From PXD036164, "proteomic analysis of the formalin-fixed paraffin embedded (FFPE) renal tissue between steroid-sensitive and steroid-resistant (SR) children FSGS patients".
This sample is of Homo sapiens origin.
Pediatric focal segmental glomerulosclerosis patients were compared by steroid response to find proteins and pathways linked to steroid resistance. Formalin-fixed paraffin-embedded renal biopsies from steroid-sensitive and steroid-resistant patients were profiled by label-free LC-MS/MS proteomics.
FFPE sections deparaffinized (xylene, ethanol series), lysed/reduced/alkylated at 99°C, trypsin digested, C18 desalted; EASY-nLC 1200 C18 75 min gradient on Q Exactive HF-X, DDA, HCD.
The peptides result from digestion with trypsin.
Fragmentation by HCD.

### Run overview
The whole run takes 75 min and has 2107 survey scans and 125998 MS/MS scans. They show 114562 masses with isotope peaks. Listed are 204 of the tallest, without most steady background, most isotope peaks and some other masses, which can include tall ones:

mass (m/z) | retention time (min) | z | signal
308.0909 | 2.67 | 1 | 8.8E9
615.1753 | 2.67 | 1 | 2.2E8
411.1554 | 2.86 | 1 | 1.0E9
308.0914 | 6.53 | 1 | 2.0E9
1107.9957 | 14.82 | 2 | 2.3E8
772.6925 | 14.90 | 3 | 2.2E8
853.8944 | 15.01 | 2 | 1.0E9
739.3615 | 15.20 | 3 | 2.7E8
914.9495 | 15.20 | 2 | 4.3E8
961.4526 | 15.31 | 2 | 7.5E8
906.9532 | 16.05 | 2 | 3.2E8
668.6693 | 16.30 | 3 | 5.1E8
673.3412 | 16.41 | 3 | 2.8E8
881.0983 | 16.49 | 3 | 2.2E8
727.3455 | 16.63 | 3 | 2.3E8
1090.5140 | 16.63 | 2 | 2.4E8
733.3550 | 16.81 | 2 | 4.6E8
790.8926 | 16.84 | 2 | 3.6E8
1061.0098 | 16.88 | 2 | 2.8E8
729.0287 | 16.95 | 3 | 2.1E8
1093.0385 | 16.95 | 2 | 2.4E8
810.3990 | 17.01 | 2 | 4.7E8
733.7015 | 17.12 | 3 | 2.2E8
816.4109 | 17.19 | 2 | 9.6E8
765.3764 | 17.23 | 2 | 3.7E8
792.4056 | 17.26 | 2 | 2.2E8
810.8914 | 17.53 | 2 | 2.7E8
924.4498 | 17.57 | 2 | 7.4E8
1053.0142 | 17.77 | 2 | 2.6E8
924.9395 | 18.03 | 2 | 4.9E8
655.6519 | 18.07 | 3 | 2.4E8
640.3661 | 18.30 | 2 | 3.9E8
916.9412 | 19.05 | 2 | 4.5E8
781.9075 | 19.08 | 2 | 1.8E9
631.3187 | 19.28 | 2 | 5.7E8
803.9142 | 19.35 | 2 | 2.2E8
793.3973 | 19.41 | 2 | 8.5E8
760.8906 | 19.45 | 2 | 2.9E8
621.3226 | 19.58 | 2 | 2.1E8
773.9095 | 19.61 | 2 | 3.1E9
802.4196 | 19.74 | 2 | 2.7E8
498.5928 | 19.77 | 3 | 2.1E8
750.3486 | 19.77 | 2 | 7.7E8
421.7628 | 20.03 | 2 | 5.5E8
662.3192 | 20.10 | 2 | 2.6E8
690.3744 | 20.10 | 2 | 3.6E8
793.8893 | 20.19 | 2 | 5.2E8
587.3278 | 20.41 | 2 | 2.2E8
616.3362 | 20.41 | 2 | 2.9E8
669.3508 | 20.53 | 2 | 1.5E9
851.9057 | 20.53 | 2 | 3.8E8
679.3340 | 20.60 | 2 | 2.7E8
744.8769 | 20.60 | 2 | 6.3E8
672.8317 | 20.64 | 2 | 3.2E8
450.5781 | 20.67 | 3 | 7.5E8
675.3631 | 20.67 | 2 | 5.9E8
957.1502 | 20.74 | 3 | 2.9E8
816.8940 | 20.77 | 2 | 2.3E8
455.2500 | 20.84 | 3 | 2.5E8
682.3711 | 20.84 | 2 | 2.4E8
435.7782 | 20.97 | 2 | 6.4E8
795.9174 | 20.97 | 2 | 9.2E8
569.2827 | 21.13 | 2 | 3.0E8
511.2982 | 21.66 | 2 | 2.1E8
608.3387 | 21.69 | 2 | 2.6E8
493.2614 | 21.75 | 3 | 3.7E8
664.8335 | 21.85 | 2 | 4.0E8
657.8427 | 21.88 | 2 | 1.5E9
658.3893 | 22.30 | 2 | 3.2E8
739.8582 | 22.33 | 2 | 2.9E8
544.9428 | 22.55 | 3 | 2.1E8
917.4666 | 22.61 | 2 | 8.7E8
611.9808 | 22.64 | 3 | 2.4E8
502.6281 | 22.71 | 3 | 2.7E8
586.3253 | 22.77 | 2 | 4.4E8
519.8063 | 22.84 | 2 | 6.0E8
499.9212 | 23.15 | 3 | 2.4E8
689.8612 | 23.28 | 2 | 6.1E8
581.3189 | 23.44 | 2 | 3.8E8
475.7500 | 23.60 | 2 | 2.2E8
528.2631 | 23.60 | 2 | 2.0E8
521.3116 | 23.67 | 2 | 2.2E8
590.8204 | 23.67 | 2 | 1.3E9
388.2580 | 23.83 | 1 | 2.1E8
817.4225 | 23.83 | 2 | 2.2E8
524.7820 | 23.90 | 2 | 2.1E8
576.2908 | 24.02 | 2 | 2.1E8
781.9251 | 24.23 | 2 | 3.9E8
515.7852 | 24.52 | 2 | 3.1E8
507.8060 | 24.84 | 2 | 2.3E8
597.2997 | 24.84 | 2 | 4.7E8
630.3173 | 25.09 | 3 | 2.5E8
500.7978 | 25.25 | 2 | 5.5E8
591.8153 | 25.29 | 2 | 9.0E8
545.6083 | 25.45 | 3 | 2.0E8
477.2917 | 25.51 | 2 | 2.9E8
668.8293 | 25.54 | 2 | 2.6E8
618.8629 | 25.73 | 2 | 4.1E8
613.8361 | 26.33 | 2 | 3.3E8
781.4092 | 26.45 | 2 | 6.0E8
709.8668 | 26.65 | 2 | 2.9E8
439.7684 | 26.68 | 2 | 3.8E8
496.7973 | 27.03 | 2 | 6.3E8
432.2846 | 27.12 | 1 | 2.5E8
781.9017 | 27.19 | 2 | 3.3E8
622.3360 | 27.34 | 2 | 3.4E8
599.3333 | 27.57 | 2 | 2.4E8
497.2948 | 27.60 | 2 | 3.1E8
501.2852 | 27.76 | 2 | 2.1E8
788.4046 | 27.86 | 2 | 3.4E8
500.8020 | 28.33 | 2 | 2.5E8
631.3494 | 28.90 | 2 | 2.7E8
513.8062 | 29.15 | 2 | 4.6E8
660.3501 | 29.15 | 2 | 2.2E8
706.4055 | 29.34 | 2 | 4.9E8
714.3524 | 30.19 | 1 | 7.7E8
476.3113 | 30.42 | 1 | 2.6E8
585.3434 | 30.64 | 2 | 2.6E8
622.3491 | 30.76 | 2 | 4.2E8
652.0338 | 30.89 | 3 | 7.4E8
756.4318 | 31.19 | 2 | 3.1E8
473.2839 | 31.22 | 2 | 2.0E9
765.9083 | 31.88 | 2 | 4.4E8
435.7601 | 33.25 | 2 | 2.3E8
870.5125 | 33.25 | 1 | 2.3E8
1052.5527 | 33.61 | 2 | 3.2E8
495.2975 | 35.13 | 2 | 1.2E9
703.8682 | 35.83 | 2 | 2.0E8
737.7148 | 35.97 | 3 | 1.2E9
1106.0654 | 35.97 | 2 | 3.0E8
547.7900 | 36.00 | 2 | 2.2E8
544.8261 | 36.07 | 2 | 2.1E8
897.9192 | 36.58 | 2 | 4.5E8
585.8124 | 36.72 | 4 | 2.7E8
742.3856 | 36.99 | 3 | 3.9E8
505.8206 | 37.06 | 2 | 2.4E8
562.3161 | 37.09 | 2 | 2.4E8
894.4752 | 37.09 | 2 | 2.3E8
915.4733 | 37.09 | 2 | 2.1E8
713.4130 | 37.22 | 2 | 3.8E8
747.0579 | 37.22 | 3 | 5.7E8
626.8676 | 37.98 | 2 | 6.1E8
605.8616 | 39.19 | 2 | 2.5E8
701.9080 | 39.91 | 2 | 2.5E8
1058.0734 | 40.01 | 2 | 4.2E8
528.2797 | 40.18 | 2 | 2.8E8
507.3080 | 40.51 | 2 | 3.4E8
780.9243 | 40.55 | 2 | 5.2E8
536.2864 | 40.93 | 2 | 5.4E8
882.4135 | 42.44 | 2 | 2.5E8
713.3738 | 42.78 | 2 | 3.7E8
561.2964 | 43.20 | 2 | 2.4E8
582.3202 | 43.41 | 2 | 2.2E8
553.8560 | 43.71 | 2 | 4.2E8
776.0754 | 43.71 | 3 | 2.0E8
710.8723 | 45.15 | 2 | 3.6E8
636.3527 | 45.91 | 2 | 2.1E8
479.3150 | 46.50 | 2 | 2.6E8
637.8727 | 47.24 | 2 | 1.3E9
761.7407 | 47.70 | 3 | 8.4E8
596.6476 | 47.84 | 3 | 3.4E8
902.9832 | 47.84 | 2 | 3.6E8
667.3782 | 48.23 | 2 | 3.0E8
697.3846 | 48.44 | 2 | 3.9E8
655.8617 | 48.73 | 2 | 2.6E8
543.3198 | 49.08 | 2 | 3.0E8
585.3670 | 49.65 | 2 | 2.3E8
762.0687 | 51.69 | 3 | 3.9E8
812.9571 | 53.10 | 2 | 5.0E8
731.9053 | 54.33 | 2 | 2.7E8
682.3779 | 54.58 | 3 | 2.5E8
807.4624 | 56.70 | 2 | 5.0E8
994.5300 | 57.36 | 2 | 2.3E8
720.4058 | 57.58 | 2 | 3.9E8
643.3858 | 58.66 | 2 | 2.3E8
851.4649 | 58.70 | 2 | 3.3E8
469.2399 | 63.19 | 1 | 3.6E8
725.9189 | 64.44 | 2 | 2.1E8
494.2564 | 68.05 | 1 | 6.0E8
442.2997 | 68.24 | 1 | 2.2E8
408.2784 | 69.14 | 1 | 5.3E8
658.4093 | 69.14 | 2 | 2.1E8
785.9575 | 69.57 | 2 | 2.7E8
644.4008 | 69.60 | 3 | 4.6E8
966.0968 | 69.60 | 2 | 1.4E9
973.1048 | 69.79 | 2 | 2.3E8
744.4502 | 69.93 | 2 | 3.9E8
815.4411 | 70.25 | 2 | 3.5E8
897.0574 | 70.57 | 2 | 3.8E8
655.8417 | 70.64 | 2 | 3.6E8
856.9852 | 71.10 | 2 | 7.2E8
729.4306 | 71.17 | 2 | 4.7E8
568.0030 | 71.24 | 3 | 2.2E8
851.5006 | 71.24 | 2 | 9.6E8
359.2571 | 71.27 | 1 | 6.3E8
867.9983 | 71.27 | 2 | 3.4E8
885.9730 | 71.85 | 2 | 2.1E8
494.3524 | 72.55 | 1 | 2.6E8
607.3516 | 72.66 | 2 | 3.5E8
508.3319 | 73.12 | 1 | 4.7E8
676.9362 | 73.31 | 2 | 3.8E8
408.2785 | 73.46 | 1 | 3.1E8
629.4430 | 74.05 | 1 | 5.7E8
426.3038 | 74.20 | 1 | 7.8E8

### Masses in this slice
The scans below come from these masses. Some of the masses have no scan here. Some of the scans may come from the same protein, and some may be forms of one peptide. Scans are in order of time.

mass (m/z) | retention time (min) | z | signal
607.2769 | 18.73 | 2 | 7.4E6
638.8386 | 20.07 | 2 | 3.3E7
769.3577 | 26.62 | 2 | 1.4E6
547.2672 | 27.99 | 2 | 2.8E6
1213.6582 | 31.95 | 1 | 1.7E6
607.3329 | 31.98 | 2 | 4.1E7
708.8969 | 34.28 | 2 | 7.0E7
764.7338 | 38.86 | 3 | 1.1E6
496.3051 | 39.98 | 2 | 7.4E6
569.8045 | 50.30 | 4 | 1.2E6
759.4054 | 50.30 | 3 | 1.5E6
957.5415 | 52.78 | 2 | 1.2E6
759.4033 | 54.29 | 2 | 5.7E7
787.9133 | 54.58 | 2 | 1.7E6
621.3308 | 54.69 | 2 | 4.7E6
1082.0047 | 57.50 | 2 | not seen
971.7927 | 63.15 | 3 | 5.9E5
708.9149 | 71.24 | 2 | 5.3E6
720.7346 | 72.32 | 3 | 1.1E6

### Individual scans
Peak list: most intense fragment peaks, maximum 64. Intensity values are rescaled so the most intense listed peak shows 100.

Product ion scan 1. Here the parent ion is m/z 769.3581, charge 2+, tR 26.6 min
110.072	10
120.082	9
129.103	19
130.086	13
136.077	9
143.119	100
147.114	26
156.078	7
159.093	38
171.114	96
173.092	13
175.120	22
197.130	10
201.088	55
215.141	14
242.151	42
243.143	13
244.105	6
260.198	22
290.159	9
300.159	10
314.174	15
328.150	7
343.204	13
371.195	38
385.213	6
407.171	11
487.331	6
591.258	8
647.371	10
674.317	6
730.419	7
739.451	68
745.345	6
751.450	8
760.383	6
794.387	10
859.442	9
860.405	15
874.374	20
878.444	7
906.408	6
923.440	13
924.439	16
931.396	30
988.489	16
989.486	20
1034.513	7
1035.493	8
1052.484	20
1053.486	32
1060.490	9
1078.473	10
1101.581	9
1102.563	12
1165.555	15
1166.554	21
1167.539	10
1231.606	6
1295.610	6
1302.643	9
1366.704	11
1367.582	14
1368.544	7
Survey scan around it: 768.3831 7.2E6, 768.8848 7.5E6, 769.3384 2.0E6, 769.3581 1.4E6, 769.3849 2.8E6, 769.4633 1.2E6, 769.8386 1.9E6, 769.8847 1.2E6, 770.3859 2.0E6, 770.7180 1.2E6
Plausible peptides: {"GYWASLDASTQTTH": 0.55}
Source protein: Poly(rC)-binding protein 1 (PCBP1, Q15365), if the peptide is right
Assigned peaks: 110.072 -> immonium H, 136.077 -> immonium Y, 156.078 -> y1, 159.093 -> immonium W, 407.171 -> b3, 674.317 -> y6, 745.345 -> y7, 1052.484 -> b10, 1060.490 -> y10

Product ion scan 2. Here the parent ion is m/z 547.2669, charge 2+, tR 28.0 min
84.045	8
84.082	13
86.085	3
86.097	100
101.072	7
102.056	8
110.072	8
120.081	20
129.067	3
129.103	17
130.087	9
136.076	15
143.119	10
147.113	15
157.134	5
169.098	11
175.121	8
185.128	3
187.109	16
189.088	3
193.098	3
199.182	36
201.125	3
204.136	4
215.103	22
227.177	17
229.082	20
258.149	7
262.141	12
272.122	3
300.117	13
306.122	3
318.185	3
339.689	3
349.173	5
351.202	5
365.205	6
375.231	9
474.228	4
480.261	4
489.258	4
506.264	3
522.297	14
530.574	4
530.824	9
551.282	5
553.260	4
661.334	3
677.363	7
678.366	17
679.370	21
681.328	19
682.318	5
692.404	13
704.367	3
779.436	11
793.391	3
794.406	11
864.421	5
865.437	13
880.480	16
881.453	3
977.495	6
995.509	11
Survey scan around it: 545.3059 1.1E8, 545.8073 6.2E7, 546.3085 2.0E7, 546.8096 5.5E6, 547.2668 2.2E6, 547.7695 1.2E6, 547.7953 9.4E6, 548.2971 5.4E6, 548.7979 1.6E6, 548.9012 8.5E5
Plausible peptides: {"(+27.99)-EAALGAGFSDK": 0.90}
Source protein: Trifunctional enzyme subunit beta, mitochondrial (HADHB, P55084)
Assigned peaks: 84.045 -> immonium E-H2O, 84.082 -> immonium K-NH3, 86.097 -> immonium L/I, 102.056 -> immonium E, 120.081 -> immonium F, 129.103 -> y1-H2O, 130.087 -> y1-NH3, 147.113 -> y1, 229.082 -> b2, 262.141 -> y2, 272.122 -> a3, 300.117 -> b3, 349.173 -> y3, 553.260 -> y5, 681.328 -> y7, 794.406 -> y8, 865.437 -> y9

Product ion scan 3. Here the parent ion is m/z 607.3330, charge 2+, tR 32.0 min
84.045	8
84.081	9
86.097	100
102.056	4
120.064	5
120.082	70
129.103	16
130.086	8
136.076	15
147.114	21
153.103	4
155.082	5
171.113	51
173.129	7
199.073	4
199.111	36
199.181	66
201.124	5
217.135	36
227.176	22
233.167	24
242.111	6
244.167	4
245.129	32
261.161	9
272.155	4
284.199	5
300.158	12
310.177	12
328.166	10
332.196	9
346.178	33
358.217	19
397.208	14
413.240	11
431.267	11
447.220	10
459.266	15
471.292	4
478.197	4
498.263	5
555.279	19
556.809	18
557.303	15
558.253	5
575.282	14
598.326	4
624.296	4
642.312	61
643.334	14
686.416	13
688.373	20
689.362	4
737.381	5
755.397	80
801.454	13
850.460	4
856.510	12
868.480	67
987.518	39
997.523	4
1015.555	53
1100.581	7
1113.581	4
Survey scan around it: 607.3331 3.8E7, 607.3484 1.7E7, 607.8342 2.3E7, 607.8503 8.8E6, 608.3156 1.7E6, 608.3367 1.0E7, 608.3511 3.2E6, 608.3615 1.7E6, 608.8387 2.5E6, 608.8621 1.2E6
Plausible peptides: {"TPFLLSGTSYK": 0.99}
Source protein: Trifunctional enzyme subunit beta, mitochondrial (HADHB, P55084)
Assigned peaks: 84.081 -> immonium K-NH3, 86.097 -> immonium L/I, 120.082 -> immonium F, 129.103 -> y1-H2O, 130.086 -> y1-NH3, 136.076 -> immonium Y, 147.114 -> y1, 171.113 -> a2, 173.129 -> int. LS-CO, 199.111 -> b2, 199.181 -> int. LL-CO, 201.124 -> int. LS, 217.135 -> int. PF-CO, 227.176 -> int. LL, 233.167 -> int. FL-CO, 245.129 -> int. PF, 261.161 -> int. FL, 310.177 -> y2, 328.166 -> b3-H2O, 346.178 -> b3, 358.217 -> int. PFL, 397.208 -> y3, 431.267 -> a4, 459.266 -> b4, 498.263 -> y4, 555.279 -> y5, 556.809 -> y10^2, 598.326 -> precursor-H2O^2, 624.296 -> y6-H2O, 642.312 -> y6, 737.381 -> y7-H2O, 755.397 -> y7, 850.460 -> y8-H2O, 868.480 -> y8, 997.523 -> y9-H2O, 1015.555 -> y9

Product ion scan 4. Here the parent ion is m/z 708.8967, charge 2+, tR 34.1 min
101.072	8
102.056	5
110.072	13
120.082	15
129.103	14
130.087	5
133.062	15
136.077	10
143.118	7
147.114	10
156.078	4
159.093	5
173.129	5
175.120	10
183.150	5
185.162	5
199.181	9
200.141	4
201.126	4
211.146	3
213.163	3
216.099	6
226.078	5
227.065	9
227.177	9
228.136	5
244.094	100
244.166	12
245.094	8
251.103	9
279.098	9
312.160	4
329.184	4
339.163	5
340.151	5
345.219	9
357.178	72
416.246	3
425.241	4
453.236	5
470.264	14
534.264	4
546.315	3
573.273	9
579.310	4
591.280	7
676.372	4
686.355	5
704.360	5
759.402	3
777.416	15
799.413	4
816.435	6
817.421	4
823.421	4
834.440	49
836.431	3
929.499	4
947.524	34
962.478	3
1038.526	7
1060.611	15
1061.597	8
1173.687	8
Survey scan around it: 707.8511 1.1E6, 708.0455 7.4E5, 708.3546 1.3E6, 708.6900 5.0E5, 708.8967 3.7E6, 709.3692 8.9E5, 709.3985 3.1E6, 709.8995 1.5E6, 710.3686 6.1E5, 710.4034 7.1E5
Plausible peptides: {"DQLLLGPTYATPK": 0.99}
Source protein: Trifunctional enzyme subunit beta, mitochondrial (HADHB, P55084)
Assigned peaks: 101.072 -> immonium Q, 129.103 -> y1-H2O, 130.087 -> y1-NH3, 136.077 -> immonium Y, 147.114 -> y1, 199.181 -> int. LL-CO, 216.099 -> a2, 227.065 -> b2-NH3, 227.177 -> int. LL, 244.094 -> b2, 244.166 -> y2, 329.184 -> a3, 339.163 -> b3-H2O, 340.151 -> b3-NH3, 345.219 -> y3, 357.178 -> b3, 416.246 -> y4, 453.236 -> b4-NH3, 470.264 -> b4, 579.310 -> y5, 759.402 -> y7-H2O, 777.416 -> y7, 816.435 -> y8-H2O, 817.421 -> y8-NH3, 834.440 -> y8, 947.524 -> y9, 1060.611 -> y10, 1173.687 -> y11

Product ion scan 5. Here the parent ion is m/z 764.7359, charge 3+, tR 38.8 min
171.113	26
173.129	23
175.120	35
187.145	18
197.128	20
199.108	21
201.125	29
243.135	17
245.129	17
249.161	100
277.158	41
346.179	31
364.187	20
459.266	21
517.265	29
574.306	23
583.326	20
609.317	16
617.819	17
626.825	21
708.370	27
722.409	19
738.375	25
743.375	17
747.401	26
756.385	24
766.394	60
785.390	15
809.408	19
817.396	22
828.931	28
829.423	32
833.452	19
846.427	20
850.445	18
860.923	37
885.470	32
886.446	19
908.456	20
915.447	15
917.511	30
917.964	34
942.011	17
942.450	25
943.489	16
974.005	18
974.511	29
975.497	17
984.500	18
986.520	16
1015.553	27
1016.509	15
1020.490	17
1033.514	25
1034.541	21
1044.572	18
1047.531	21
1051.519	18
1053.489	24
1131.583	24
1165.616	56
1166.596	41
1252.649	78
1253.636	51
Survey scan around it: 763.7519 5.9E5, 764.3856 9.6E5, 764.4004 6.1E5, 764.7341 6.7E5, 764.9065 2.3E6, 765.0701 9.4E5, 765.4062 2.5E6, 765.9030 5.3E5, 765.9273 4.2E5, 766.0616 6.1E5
Plausible peptides: {"TPFLLSGTSYK(+14.02)DLM(+15.99)PHDLAR": 0.25, "TPFLLSGTSYKD(+14.02)LM(+15.99)PHDLAR": 0.05, "TPFLLSGTSYKDLM(+15.99)PHD(+14.02)LAR": 0.05}
The peaks do not settle the modification site.
Source protein: Trifunctional enzyme subunit beta, mitochondrial (HADHB, P55084), if the peptide is right
Assigned peaks (first sequence): 171.113 -> a2, 175.120 -> y1, 199.108 -> b2, 346.179 -> b3, 459.266 -> b4, 708.370 -> y6, 738.375 -> y12^2, 817.396 -> y14^2, 860.923 -> y15^2, 908.456 -> y16-H2O^2, 942.011 -> y17-CH4SO^2, 974.005 -> y17^2, 974.511 -> y17^2 iso1, 1047.531 -> y18^2

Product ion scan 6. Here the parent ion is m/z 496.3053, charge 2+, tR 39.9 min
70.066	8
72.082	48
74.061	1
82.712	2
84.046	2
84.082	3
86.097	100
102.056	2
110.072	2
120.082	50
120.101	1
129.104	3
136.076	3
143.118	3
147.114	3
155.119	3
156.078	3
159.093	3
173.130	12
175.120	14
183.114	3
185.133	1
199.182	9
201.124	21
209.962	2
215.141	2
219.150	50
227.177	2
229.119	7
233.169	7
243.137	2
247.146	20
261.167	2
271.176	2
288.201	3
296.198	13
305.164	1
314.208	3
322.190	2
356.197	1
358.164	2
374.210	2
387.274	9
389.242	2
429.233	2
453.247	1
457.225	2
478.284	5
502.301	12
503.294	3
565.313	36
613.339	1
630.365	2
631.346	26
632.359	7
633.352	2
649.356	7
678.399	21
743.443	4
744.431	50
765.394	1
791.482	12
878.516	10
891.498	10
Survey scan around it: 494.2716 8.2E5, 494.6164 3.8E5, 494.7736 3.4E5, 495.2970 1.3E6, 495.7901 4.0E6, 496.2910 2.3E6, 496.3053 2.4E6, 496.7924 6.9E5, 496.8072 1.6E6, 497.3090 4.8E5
Plausible peptides: {"LSLISK(+27.99)FR": 0.90}
Source protein: Trifunctional enzyme subunit beta, mitochondrial (HADHB, P55084) (or a close relative)
Assigned peaks: 86.097 -> immonium L/I, 120.082 -> immonium F, 173.130 -> a2, 175.120 -> y1, 183.114 -> b2-H2O, 199.182 -> int. LI-CO, 201.124 -> b2, 227.177 -> int. LI, 296.198 -> b3-H2O, 305.164 -> y2-NH3, 314.208 -> b3, 322.190 -> y2, 478.284 -> y3, 565.313 -> y4, 678.399 -> y5, 791.482 -> y6, 878.516 -> y7

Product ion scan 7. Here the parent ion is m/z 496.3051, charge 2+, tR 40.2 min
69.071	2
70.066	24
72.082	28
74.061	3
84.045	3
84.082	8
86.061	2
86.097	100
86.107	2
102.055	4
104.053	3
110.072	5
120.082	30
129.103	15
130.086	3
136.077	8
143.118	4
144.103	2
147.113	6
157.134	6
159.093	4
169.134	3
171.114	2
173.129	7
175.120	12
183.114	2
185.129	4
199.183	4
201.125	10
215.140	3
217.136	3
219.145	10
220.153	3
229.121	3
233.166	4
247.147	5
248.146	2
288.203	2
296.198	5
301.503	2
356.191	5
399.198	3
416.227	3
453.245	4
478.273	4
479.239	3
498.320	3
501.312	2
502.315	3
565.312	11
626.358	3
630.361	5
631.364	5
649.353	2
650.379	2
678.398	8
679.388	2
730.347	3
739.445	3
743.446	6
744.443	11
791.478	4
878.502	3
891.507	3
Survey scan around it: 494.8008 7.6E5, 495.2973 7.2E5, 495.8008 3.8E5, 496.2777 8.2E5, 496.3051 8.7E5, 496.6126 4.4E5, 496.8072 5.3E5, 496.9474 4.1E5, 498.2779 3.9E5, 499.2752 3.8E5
The same precursor as scan 6 and at about the same time. Shared peaks include that scan's b2, y1, y3, y4, y5, y6 and y7.
Plausible peptides: {"LSLISK(+27.99)FR": 0.90}
Source protein: Trifunctional enzyme subunit beta, mitochondrial (HADHB, P55084) (or a close relative)
Assigned peaks: 86.097 -> immonium L/I, 120.082 -> immonium F, 173.129 -> a2, 175.120 -> y1, 183.114 -> b2-H2O, 201.125 -> b2, 296.198 -> b3-H2O, 478.273 -> y3, 565.312 -> y4, 678.398 -> y5, 791.478 -> y6, 878.502 -> y7

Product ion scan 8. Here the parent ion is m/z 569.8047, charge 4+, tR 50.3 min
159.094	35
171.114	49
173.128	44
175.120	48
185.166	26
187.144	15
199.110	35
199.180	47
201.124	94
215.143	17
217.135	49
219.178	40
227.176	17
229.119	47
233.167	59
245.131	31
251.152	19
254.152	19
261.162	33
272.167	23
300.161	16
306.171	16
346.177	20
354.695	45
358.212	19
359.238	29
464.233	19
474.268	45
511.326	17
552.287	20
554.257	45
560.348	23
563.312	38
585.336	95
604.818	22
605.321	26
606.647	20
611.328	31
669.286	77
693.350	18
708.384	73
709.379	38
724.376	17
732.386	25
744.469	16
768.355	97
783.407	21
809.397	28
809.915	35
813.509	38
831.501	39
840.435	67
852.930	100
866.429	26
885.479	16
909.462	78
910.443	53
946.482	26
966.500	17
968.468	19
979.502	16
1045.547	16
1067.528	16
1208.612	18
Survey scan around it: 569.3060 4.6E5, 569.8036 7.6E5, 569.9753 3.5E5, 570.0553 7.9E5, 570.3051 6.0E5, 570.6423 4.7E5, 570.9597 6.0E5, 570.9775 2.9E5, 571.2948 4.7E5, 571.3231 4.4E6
Plausible peptides: {"TPFLLSGTSYK(+14.02)DLMPHDLAR": 0.85}
Source protein: Trifunctional enzyme subunit beta, mitochondrial (HADHB, P55084)
Assigned peaks: 171.114 -> a2, 175.120 -> y1, 199.110 -> b2, 306.171 -> y5^2, 346.177 -> b3, 354.695 -> y6^2, 358.212 -> int. PFL, 359.238 -> y3, 474.268 -> y4, 605.321 -> b11^2, 606.647 -> y16^3, 611.328 -> y5, 693.350 -> y18^3, 708.384 -> y6, 809.397 -> y14^2, 852.930 -> y15^2, 909.462 -> y16^2, 1067.528 -> b10

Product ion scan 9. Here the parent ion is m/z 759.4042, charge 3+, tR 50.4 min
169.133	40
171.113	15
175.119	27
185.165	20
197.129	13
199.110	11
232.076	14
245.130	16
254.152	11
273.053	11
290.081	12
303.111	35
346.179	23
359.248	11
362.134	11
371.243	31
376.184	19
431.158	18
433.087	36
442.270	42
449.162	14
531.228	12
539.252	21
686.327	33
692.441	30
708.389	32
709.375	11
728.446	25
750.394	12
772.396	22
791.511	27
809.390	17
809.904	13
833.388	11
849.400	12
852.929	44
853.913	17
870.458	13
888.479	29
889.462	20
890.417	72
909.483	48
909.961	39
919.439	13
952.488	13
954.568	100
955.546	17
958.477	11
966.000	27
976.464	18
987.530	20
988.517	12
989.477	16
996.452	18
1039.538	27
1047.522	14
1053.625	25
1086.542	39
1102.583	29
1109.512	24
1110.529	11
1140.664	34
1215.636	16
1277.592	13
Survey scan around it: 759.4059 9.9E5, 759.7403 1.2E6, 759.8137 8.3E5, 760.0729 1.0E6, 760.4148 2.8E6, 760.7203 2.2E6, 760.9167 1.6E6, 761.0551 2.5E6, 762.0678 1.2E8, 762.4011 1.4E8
Plausible peptides: {"TPFLLSGTSYK(+14.02)DLMPHDLAR": 0.25, "TPFLLSGTSYKD(+14.02)LMPHDLAR": 0.10}
The peaks do not settle the modification site.
Source protein: Trifunctional enzyme subunit beta, mitochondrial (HADHB, P55084), if the peptide is right
Assigned peaks (first sequence): 171.113 -> a2, 175.119 -> y1, 199.110 -> b2, 346.179 -> b3, 708.389 -> y6, 772.396 -> y13-NH3^2, 809.390 -> y14^2, 852.929 -> y15^2, 952.488 -> y8, 966.000 -> y17^2, 1039.538 -> y18^2

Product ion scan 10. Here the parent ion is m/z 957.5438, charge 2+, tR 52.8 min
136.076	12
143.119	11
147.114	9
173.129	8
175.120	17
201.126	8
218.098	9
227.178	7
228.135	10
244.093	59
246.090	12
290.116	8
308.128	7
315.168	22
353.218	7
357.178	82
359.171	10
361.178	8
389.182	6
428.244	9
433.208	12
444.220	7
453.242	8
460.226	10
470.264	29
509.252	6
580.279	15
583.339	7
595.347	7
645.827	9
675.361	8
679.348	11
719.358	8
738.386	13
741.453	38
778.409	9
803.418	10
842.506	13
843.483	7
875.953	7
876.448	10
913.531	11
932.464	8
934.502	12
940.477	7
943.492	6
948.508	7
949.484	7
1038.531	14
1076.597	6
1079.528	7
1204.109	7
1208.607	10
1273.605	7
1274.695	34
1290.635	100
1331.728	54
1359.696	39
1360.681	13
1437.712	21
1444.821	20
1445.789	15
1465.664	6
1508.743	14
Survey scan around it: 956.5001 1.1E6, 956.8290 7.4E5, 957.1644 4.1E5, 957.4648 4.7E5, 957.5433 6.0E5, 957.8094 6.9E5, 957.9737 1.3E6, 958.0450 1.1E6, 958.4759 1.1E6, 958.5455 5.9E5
Compared with scan 4, the neutral mass is about 497.29 Da heavier. The peaks in common include scan 4's b2, b3, b4 and y1. Shifted by that mass: that scan's y2 to 741.453 (y6 here), y3 to 842.506 (y7 here), y4 to 913.531 (y8 here), y5 to 1076.597 (y9 here), y7 to 1274.695 (y11 here).
Plausible peptides: {"DQLLLGPTYATPK(+27.99)VLEK": 0.85}
Source protein: Trifunctional enzyme subunit beta, mitochondrial (HADHB, P55084)
Assigned peaks: 136.076 -> immonium Y, 147.114 -> y1, 244.093 -> b2, 353.218 -> int. PK(+27.99)V, 357.178 -> b3, 433.208 -> int. PTYA, 453.242 -> b4-NH3, 470.264 -> b4, 583.339 -> b5, 595.347 -> int. PK(+27.99)VLE, 741.453 -> y6, 842.506 -> y7, 875.953 -> b16-NH3^2, 876.448 -> b16-NH3^2 iso1, 913.531 -> y8, 1076.597 -> y9, 1274.695 -> y11, 1331.728 -> y12, 1444.821 -> y13

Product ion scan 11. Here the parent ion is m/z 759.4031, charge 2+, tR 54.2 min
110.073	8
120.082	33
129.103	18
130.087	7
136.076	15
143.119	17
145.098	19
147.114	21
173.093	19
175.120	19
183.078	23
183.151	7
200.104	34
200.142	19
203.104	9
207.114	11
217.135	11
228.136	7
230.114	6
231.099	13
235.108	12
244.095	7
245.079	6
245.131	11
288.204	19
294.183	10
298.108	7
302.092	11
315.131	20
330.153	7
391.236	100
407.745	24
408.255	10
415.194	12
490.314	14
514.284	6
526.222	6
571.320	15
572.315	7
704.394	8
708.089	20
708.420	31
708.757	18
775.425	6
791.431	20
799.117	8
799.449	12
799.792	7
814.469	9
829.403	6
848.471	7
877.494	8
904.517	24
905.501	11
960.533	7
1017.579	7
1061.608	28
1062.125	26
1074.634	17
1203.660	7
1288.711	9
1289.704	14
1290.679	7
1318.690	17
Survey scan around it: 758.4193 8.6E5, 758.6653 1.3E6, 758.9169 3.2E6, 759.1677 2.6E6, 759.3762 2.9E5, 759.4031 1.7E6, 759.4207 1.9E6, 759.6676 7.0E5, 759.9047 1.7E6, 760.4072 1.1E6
Plausible peptides: {"AQDEGLLSDVVPFK": 0.99}
Source protein: Trifunctional enzyme subunit beta, mitochondrial (HADHB, P55084)
Assigned peaks: 120.082 -> immonium F, 129.103 -> y1-H2O, 130.087 -> y1-NH3, 147.114 -> y1, 183.078 -> b2-NH3, 200.104 -> b2, 294.183 -> y2, 298.108 -> b3-NH3, 315.131 -> b3, 391.236 -> y3, 704.394 -> y6, 791.431 -> y7, 904.517 -> y8, 1074.634 -> y10, 1203.660 -> y11, 1318.690 -> y12

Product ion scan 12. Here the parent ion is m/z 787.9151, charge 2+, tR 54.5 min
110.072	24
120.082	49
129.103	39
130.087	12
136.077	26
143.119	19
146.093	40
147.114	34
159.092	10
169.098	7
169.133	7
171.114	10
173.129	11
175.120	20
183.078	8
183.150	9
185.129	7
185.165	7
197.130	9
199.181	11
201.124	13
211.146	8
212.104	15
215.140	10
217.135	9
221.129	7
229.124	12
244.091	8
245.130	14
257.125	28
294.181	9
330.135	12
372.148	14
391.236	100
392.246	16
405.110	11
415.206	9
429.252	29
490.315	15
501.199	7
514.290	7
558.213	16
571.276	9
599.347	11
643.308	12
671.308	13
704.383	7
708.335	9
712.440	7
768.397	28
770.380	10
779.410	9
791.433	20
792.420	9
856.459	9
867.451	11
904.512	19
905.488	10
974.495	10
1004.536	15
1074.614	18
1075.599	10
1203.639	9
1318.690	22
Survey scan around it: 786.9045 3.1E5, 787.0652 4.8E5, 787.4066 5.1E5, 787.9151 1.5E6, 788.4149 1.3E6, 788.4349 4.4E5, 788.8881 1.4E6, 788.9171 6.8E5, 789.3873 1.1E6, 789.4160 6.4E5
Compared with scan 11, the neutral mass is about 57.02 Da heavier. Shared peaks include that scan's y1, y2, y3, y7, y8, y10, y11 and y12. Shifted by that mass: that scan's b2 to 257.125, b3 to 372.148.
Plausible peptides: {"(+57.02)-AQDEGLLSDVVPFK": 0.75}
Source protein: Trifunctional enzyme subunit beta, mitochondrial (HADHB, P55084), if the peptide is right
Assigned peaks: 120.082 -> immonium F, 129.103 -> y1-H2O, 130.087 -> y1-NH3, 147.114 -> y1, 257.125 -> b2, 294.181 -> y2, 372.148 -> b3, 391.236 -> y3, 501.199 -> b4, 558.213 -> b5, 643.308 -> a6, 671.308 -> b6, 791.433 -> y7, 904.512 -> y8, 1074.614 -> y10, 1203.639 -> y11, 1318.690 -> y12

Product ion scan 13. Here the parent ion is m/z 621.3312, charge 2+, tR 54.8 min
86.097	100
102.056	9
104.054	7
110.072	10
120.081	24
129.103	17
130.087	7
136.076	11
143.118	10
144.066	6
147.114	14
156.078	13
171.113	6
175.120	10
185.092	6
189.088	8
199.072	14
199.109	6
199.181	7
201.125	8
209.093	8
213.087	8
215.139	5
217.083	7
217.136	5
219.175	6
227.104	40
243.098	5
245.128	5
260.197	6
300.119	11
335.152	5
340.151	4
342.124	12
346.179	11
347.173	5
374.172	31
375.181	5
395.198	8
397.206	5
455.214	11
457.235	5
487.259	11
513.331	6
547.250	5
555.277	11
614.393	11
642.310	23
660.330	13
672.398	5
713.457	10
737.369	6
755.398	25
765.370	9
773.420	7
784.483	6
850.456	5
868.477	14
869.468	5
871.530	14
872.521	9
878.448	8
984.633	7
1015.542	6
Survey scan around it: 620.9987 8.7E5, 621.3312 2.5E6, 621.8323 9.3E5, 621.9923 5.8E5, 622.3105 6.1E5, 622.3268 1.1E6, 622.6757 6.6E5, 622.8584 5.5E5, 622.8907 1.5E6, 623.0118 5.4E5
Against scan 3, the neutral mass is about 28.00 Da heavier. Shared peaks include scan 3's y1, y3, y5, y6, y7, y8 and y9. Shifted by that mass: that scan's b2 to 227.104, b3 to 374.172, b4 to 487.259.
Plausible peptides: {"(+27.99)-TPFLLSGTSYK": 0.85}
Source protein: Trifunctional enzyme subunit beta, mitochondrial (HADHB, P55084)
Assigned peaks: 86.097 -> immonium L/I, 102.056 -> a1, 120.081 -> immonium F, 129.103 -> y1-H2O, 130.087 -> y1-NH3, 136.076 -> immonium Y, 147.114 -> y1, 189.088 -> int. TS, 199.109 -> a2, 201.125 -> int. LS, 209.093 -> b2-H2O, 227.104 -> b2, 245.128 -> int. PF, 346.179 -> a3, 374.172 -> b3, 397.206 -> y3, 487.259 -> b4, 555.277 -> y5, 642.310 -> y6, 737.369 -> y7-H2O, 755.398 -> y7, 850.456 -> y8-H2O, 868.477 -> y8, 1015.542 -> y9

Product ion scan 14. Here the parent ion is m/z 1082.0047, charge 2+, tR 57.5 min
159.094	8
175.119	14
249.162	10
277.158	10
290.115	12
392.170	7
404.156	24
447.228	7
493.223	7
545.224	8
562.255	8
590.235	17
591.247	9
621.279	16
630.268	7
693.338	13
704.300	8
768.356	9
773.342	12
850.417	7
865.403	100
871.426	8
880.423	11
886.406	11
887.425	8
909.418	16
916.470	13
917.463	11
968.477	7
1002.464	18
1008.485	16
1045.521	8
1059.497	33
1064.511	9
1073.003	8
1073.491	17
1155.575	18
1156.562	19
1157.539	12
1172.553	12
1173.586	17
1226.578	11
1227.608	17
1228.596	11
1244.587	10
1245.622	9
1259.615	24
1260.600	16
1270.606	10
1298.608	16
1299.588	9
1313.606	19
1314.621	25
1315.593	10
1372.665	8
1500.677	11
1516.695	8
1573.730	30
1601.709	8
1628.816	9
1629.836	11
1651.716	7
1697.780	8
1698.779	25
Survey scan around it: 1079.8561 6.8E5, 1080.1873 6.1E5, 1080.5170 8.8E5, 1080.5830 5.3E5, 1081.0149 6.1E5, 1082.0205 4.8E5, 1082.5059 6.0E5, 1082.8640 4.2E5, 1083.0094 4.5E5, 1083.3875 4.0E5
Plausible peptides: {"(+27.99)-FNNWGGSLSLGHPFGATGC(+57.02)R": 0.90}
Source protein: Trifunctional enzyme subunit beta, mitochondrial (HADHB, P55084)
Assigned peaks: 159.094 -> immonium W, 175.119 -> y1, 290.115 -> b2, 392.170 -> y3, 404.156 -> b3, 493.223 -> y4, 590.235 -> b4, 621.279 -> y6, 768.356 -> y7, 865.403 -> y8, 871.426 -> y17-H2O^2, 880.423 -> y17^2, 886.406 -> b17^2, 1002.464 -> y9, 1059.497 -> y10, 1073.003 -> precursor-H2O^2, 1073.491 -> precursor-NH3^2, 1172.553 -> y11, 1259.615 -> y12, 1270.606 -> a12, 1298.608 -> b12, 1372.665 -> y13, 1573.730 -> y16

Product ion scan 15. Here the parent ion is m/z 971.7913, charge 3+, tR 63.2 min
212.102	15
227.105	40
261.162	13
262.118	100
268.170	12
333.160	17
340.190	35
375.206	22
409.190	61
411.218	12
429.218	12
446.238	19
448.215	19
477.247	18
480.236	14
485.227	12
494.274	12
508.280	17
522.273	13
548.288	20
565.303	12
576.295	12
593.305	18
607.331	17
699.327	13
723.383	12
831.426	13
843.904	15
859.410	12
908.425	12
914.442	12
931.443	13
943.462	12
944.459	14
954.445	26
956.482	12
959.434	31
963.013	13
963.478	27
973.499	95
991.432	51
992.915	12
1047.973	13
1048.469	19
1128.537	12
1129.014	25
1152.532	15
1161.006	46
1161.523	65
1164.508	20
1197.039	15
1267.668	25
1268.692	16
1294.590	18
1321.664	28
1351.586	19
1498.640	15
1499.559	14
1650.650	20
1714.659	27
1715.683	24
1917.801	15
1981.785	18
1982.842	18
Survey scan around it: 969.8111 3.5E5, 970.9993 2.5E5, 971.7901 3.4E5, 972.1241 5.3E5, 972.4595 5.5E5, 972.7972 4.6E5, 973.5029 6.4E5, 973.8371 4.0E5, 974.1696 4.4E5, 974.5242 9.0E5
Plausible peptides: {"FNFLAPELPAVSEFSTSETM(+15.99)GH(+57.02)SADR": 0.35}
Source protein: Trifunctional enzyme subunit beta, mitochondrial (HADHB, P55084), if the peptide is right
Assigned peaks: 262.118 -> b2, 340.190 -> int. PEL, 375.206 -> int. NFL, 409.190 -> b3, 446.238 -> int. NFLA, 448.215 -> y4, 494.274 -> a4, 508.280 -> int. PELPA, 522.273 -> b4, 593.305 -> b5, 699.327 -> y6, 959.434 -> y18-CH4SO^2, 991.432 -> y18^2, 1047.973 -> y19^2, 1048.469 -> y19^2 iso1, 1161.006 -> y21^2, 1268.692 -> b12-H2O, 1498.640 -> y13

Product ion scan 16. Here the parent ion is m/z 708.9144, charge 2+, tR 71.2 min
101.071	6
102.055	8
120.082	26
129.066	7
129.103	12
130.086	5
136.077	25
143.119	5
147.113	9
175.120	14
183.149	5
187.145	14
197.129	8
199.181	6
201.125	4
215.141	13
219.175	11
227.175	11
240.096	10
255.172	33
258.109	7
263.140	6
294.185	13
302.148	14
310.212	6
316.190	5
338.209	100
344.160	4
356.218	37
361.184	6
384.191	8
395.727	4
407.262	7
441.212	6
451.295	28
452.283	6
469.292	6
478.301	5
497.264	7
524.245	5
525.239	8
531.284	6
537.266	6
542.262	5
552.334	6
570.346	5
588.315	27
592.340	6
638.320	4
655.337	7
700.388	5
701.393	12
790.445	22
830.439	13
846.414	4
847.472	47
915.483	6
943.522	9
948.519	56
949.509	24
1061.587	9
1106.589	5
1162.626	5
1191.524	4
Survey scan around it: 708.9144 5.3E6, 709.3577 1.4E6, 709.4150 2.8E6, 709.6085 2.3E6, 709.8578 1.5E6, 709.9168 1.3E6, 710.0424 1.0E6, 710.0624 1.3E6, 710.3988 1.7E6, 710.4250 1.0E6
Plausible peptides: {"(+27.99)-IITLTGPTNAIFK": 0.90}
Source protein: Poly(rC)-binding protein 1 (PCBP1, Q15365)
Assigned peaks: 120.082 -> immonium F, 129.103 -> y1-H2O, 130.086 -> y1-NH3, 147.113 -> y1, 187.145 -> int. IT-CO, 197.129 -> int. IT-H2O, 215.141 -> int. IT, 227.175 -> a2, 255.172 -> b2, 294.185 -> y2, 338.209 -> b3-H2O, 356.218 -> b3, 395.727 -> y7^2, 407.262 -> y3, 451.295 -> b4-H2O, 478.301 -> y4, 552.334 -> b5-H2O, 570.346 -> b5, 592.340 -> y5, 700.388 -> precursor-NH3^2, 790.445 -> y7, 830.439 -> y8-NH3, 847.472 -> y8, 948.519 -> y9, 1061.587 -> y10, 1106.589 -> b11-NH3, 1162.626 -> y11

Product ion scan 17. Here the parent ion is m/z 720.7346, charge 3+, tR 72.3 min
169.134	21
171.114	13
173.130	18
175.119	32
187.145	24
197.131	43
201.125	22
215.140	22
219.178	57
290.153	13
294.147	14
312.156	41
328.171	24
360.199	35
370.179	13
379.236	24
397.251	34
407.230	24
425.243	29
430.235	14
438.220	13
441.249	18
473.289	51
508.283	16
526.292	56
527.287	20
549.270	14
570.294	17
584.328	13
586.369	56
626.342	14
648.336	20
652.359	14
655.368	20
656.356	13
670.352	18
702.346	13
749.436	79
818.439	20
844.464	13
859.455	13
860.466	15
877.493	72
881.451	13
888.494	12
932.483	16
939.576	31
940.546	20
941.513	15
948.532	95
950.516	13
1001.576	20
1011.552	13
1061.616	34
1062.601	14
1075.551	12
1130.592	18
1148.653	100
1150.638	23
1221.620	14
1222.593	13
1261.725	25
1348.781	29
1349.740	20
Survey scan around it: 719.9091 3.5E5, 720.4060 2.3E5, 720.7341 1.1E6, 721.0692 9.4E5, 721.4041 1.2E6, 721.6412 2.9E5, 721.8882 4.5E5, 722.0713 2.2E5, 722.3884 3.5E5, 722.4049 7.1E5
Plausible peptides: {"(-17.03)-QVTITGSAASISLAQYLINAR": 0.99}
Source protein: Poly(rC)-binding protein 1 (PCBP1, Q15365)
Assigned peaks: 173.130 -> int. VT-CO, 175.119 -> y1, 187.145 -> int. TI-CO, 197.131 -> int. TI-H2O, 201.125 -> int. VT, 215.140 -> int. TI, 294.147 -> b3-H2O, 312.156 -> b3, 360.199 -> y3, 407.230 -> b4-H2O, 425.243 -> b4, 473.289 -> y4, 508.283 -> b5-H2O, 526.292 -> b5, 586.369 -> y5, 670.352 -> b7, 749.436 -> y6, 859.455 -> y17-H2O^2, 860.466 -> y7-NH3, 877.493 -> y7, 881.451 -> b10-H2O, 948.532 -> y8, 1061.616 -> y9, 1148.653 -> y10, 1261.725 -> y11, 1348.781 -> y12

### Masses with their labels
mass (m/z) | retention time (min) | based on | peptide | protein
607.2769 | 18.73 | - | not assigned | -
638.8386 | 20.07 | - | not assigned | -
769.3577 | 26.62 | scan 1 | GYWASLDASTQTTH (uncertain) | PCBP1, if the peptide is right
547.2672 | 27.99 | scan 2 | (+27.99)-EAALGAGFSDK | HADHB
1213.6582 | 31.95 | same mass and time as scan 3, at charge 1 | TPFLLSGTSYK | HADHB
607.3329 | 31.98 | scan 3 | TPFLLSGTSYK | HADHB
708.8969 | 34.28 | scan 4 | DQLLLGPTYATPK | HADHB
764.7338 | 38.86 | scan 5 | TPFLLSGTSYK(+14.02)DLM(+15.99)PHDLAR (only a guess) | HADHB, if the peptide is right
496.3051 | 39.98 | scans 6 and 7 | LSLISK(+27.99)FR | HADHB (or a close relative)
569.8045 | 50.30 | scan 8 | TPFLLSGTSYK(+14.02)DLMPHDLAR | HADHB
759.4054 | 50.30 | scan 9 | TPFLLSGTSYK(+14.02)DLMPHDLAR (only a guess) | HADHB, if the peptide is right
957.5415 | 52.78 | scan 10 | DQLLLGPTYATPK(+27.99)VLEK | HADHB
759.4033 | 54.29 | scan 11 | AQDEGLLSDVVPFK | HADHB
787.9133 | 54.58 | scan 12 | (+57.02)-AQDEGLLSDVVPFK (uncertain) | HADHB, if the peptide is right
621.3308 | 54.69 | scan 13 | (+27.99)-TPFLLSGTSYK | HADHB
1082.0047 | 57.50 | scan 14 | (+27.99)-FNNWGGSLSLGHPFGATGC(+57.02)R | HADHB
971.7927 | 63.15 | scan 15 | FNFLAPELPAVSEFSTSETM(+15.99)GH(+57.02)SADR (only a guess) | HADHB, if the peptide is right
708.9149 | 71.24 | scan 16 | (+27.99)-IITLTGPTNAIFK | PCBP1
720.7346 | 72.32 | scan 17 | (-17.03)-QVTITGSAASISLAQYLINAR | PCBP1

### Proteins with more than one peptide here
- Scans 2, 3, 4, 6, 7, 8, 10, 11, 13 and 14: 8 peptides of Trifunctional enzyme subunit beta, mitochondrial (HADHB, P55084). These scans cover residues 62-81, 118-128, 196-203, 255-268, 349-365 and 417-436 of its 474 residues. 1 of the peptides could also come from a close relative. Scans 5, 9, 12 and 15 may belong here too.
- Scans 16 and 17: 2 peptides of Poly(rC)-binding protein 1 (PCBP1, Q15365). These scans cover residues 58-70 and 326-346 of its 356 residues. Scan 1 may belong here too.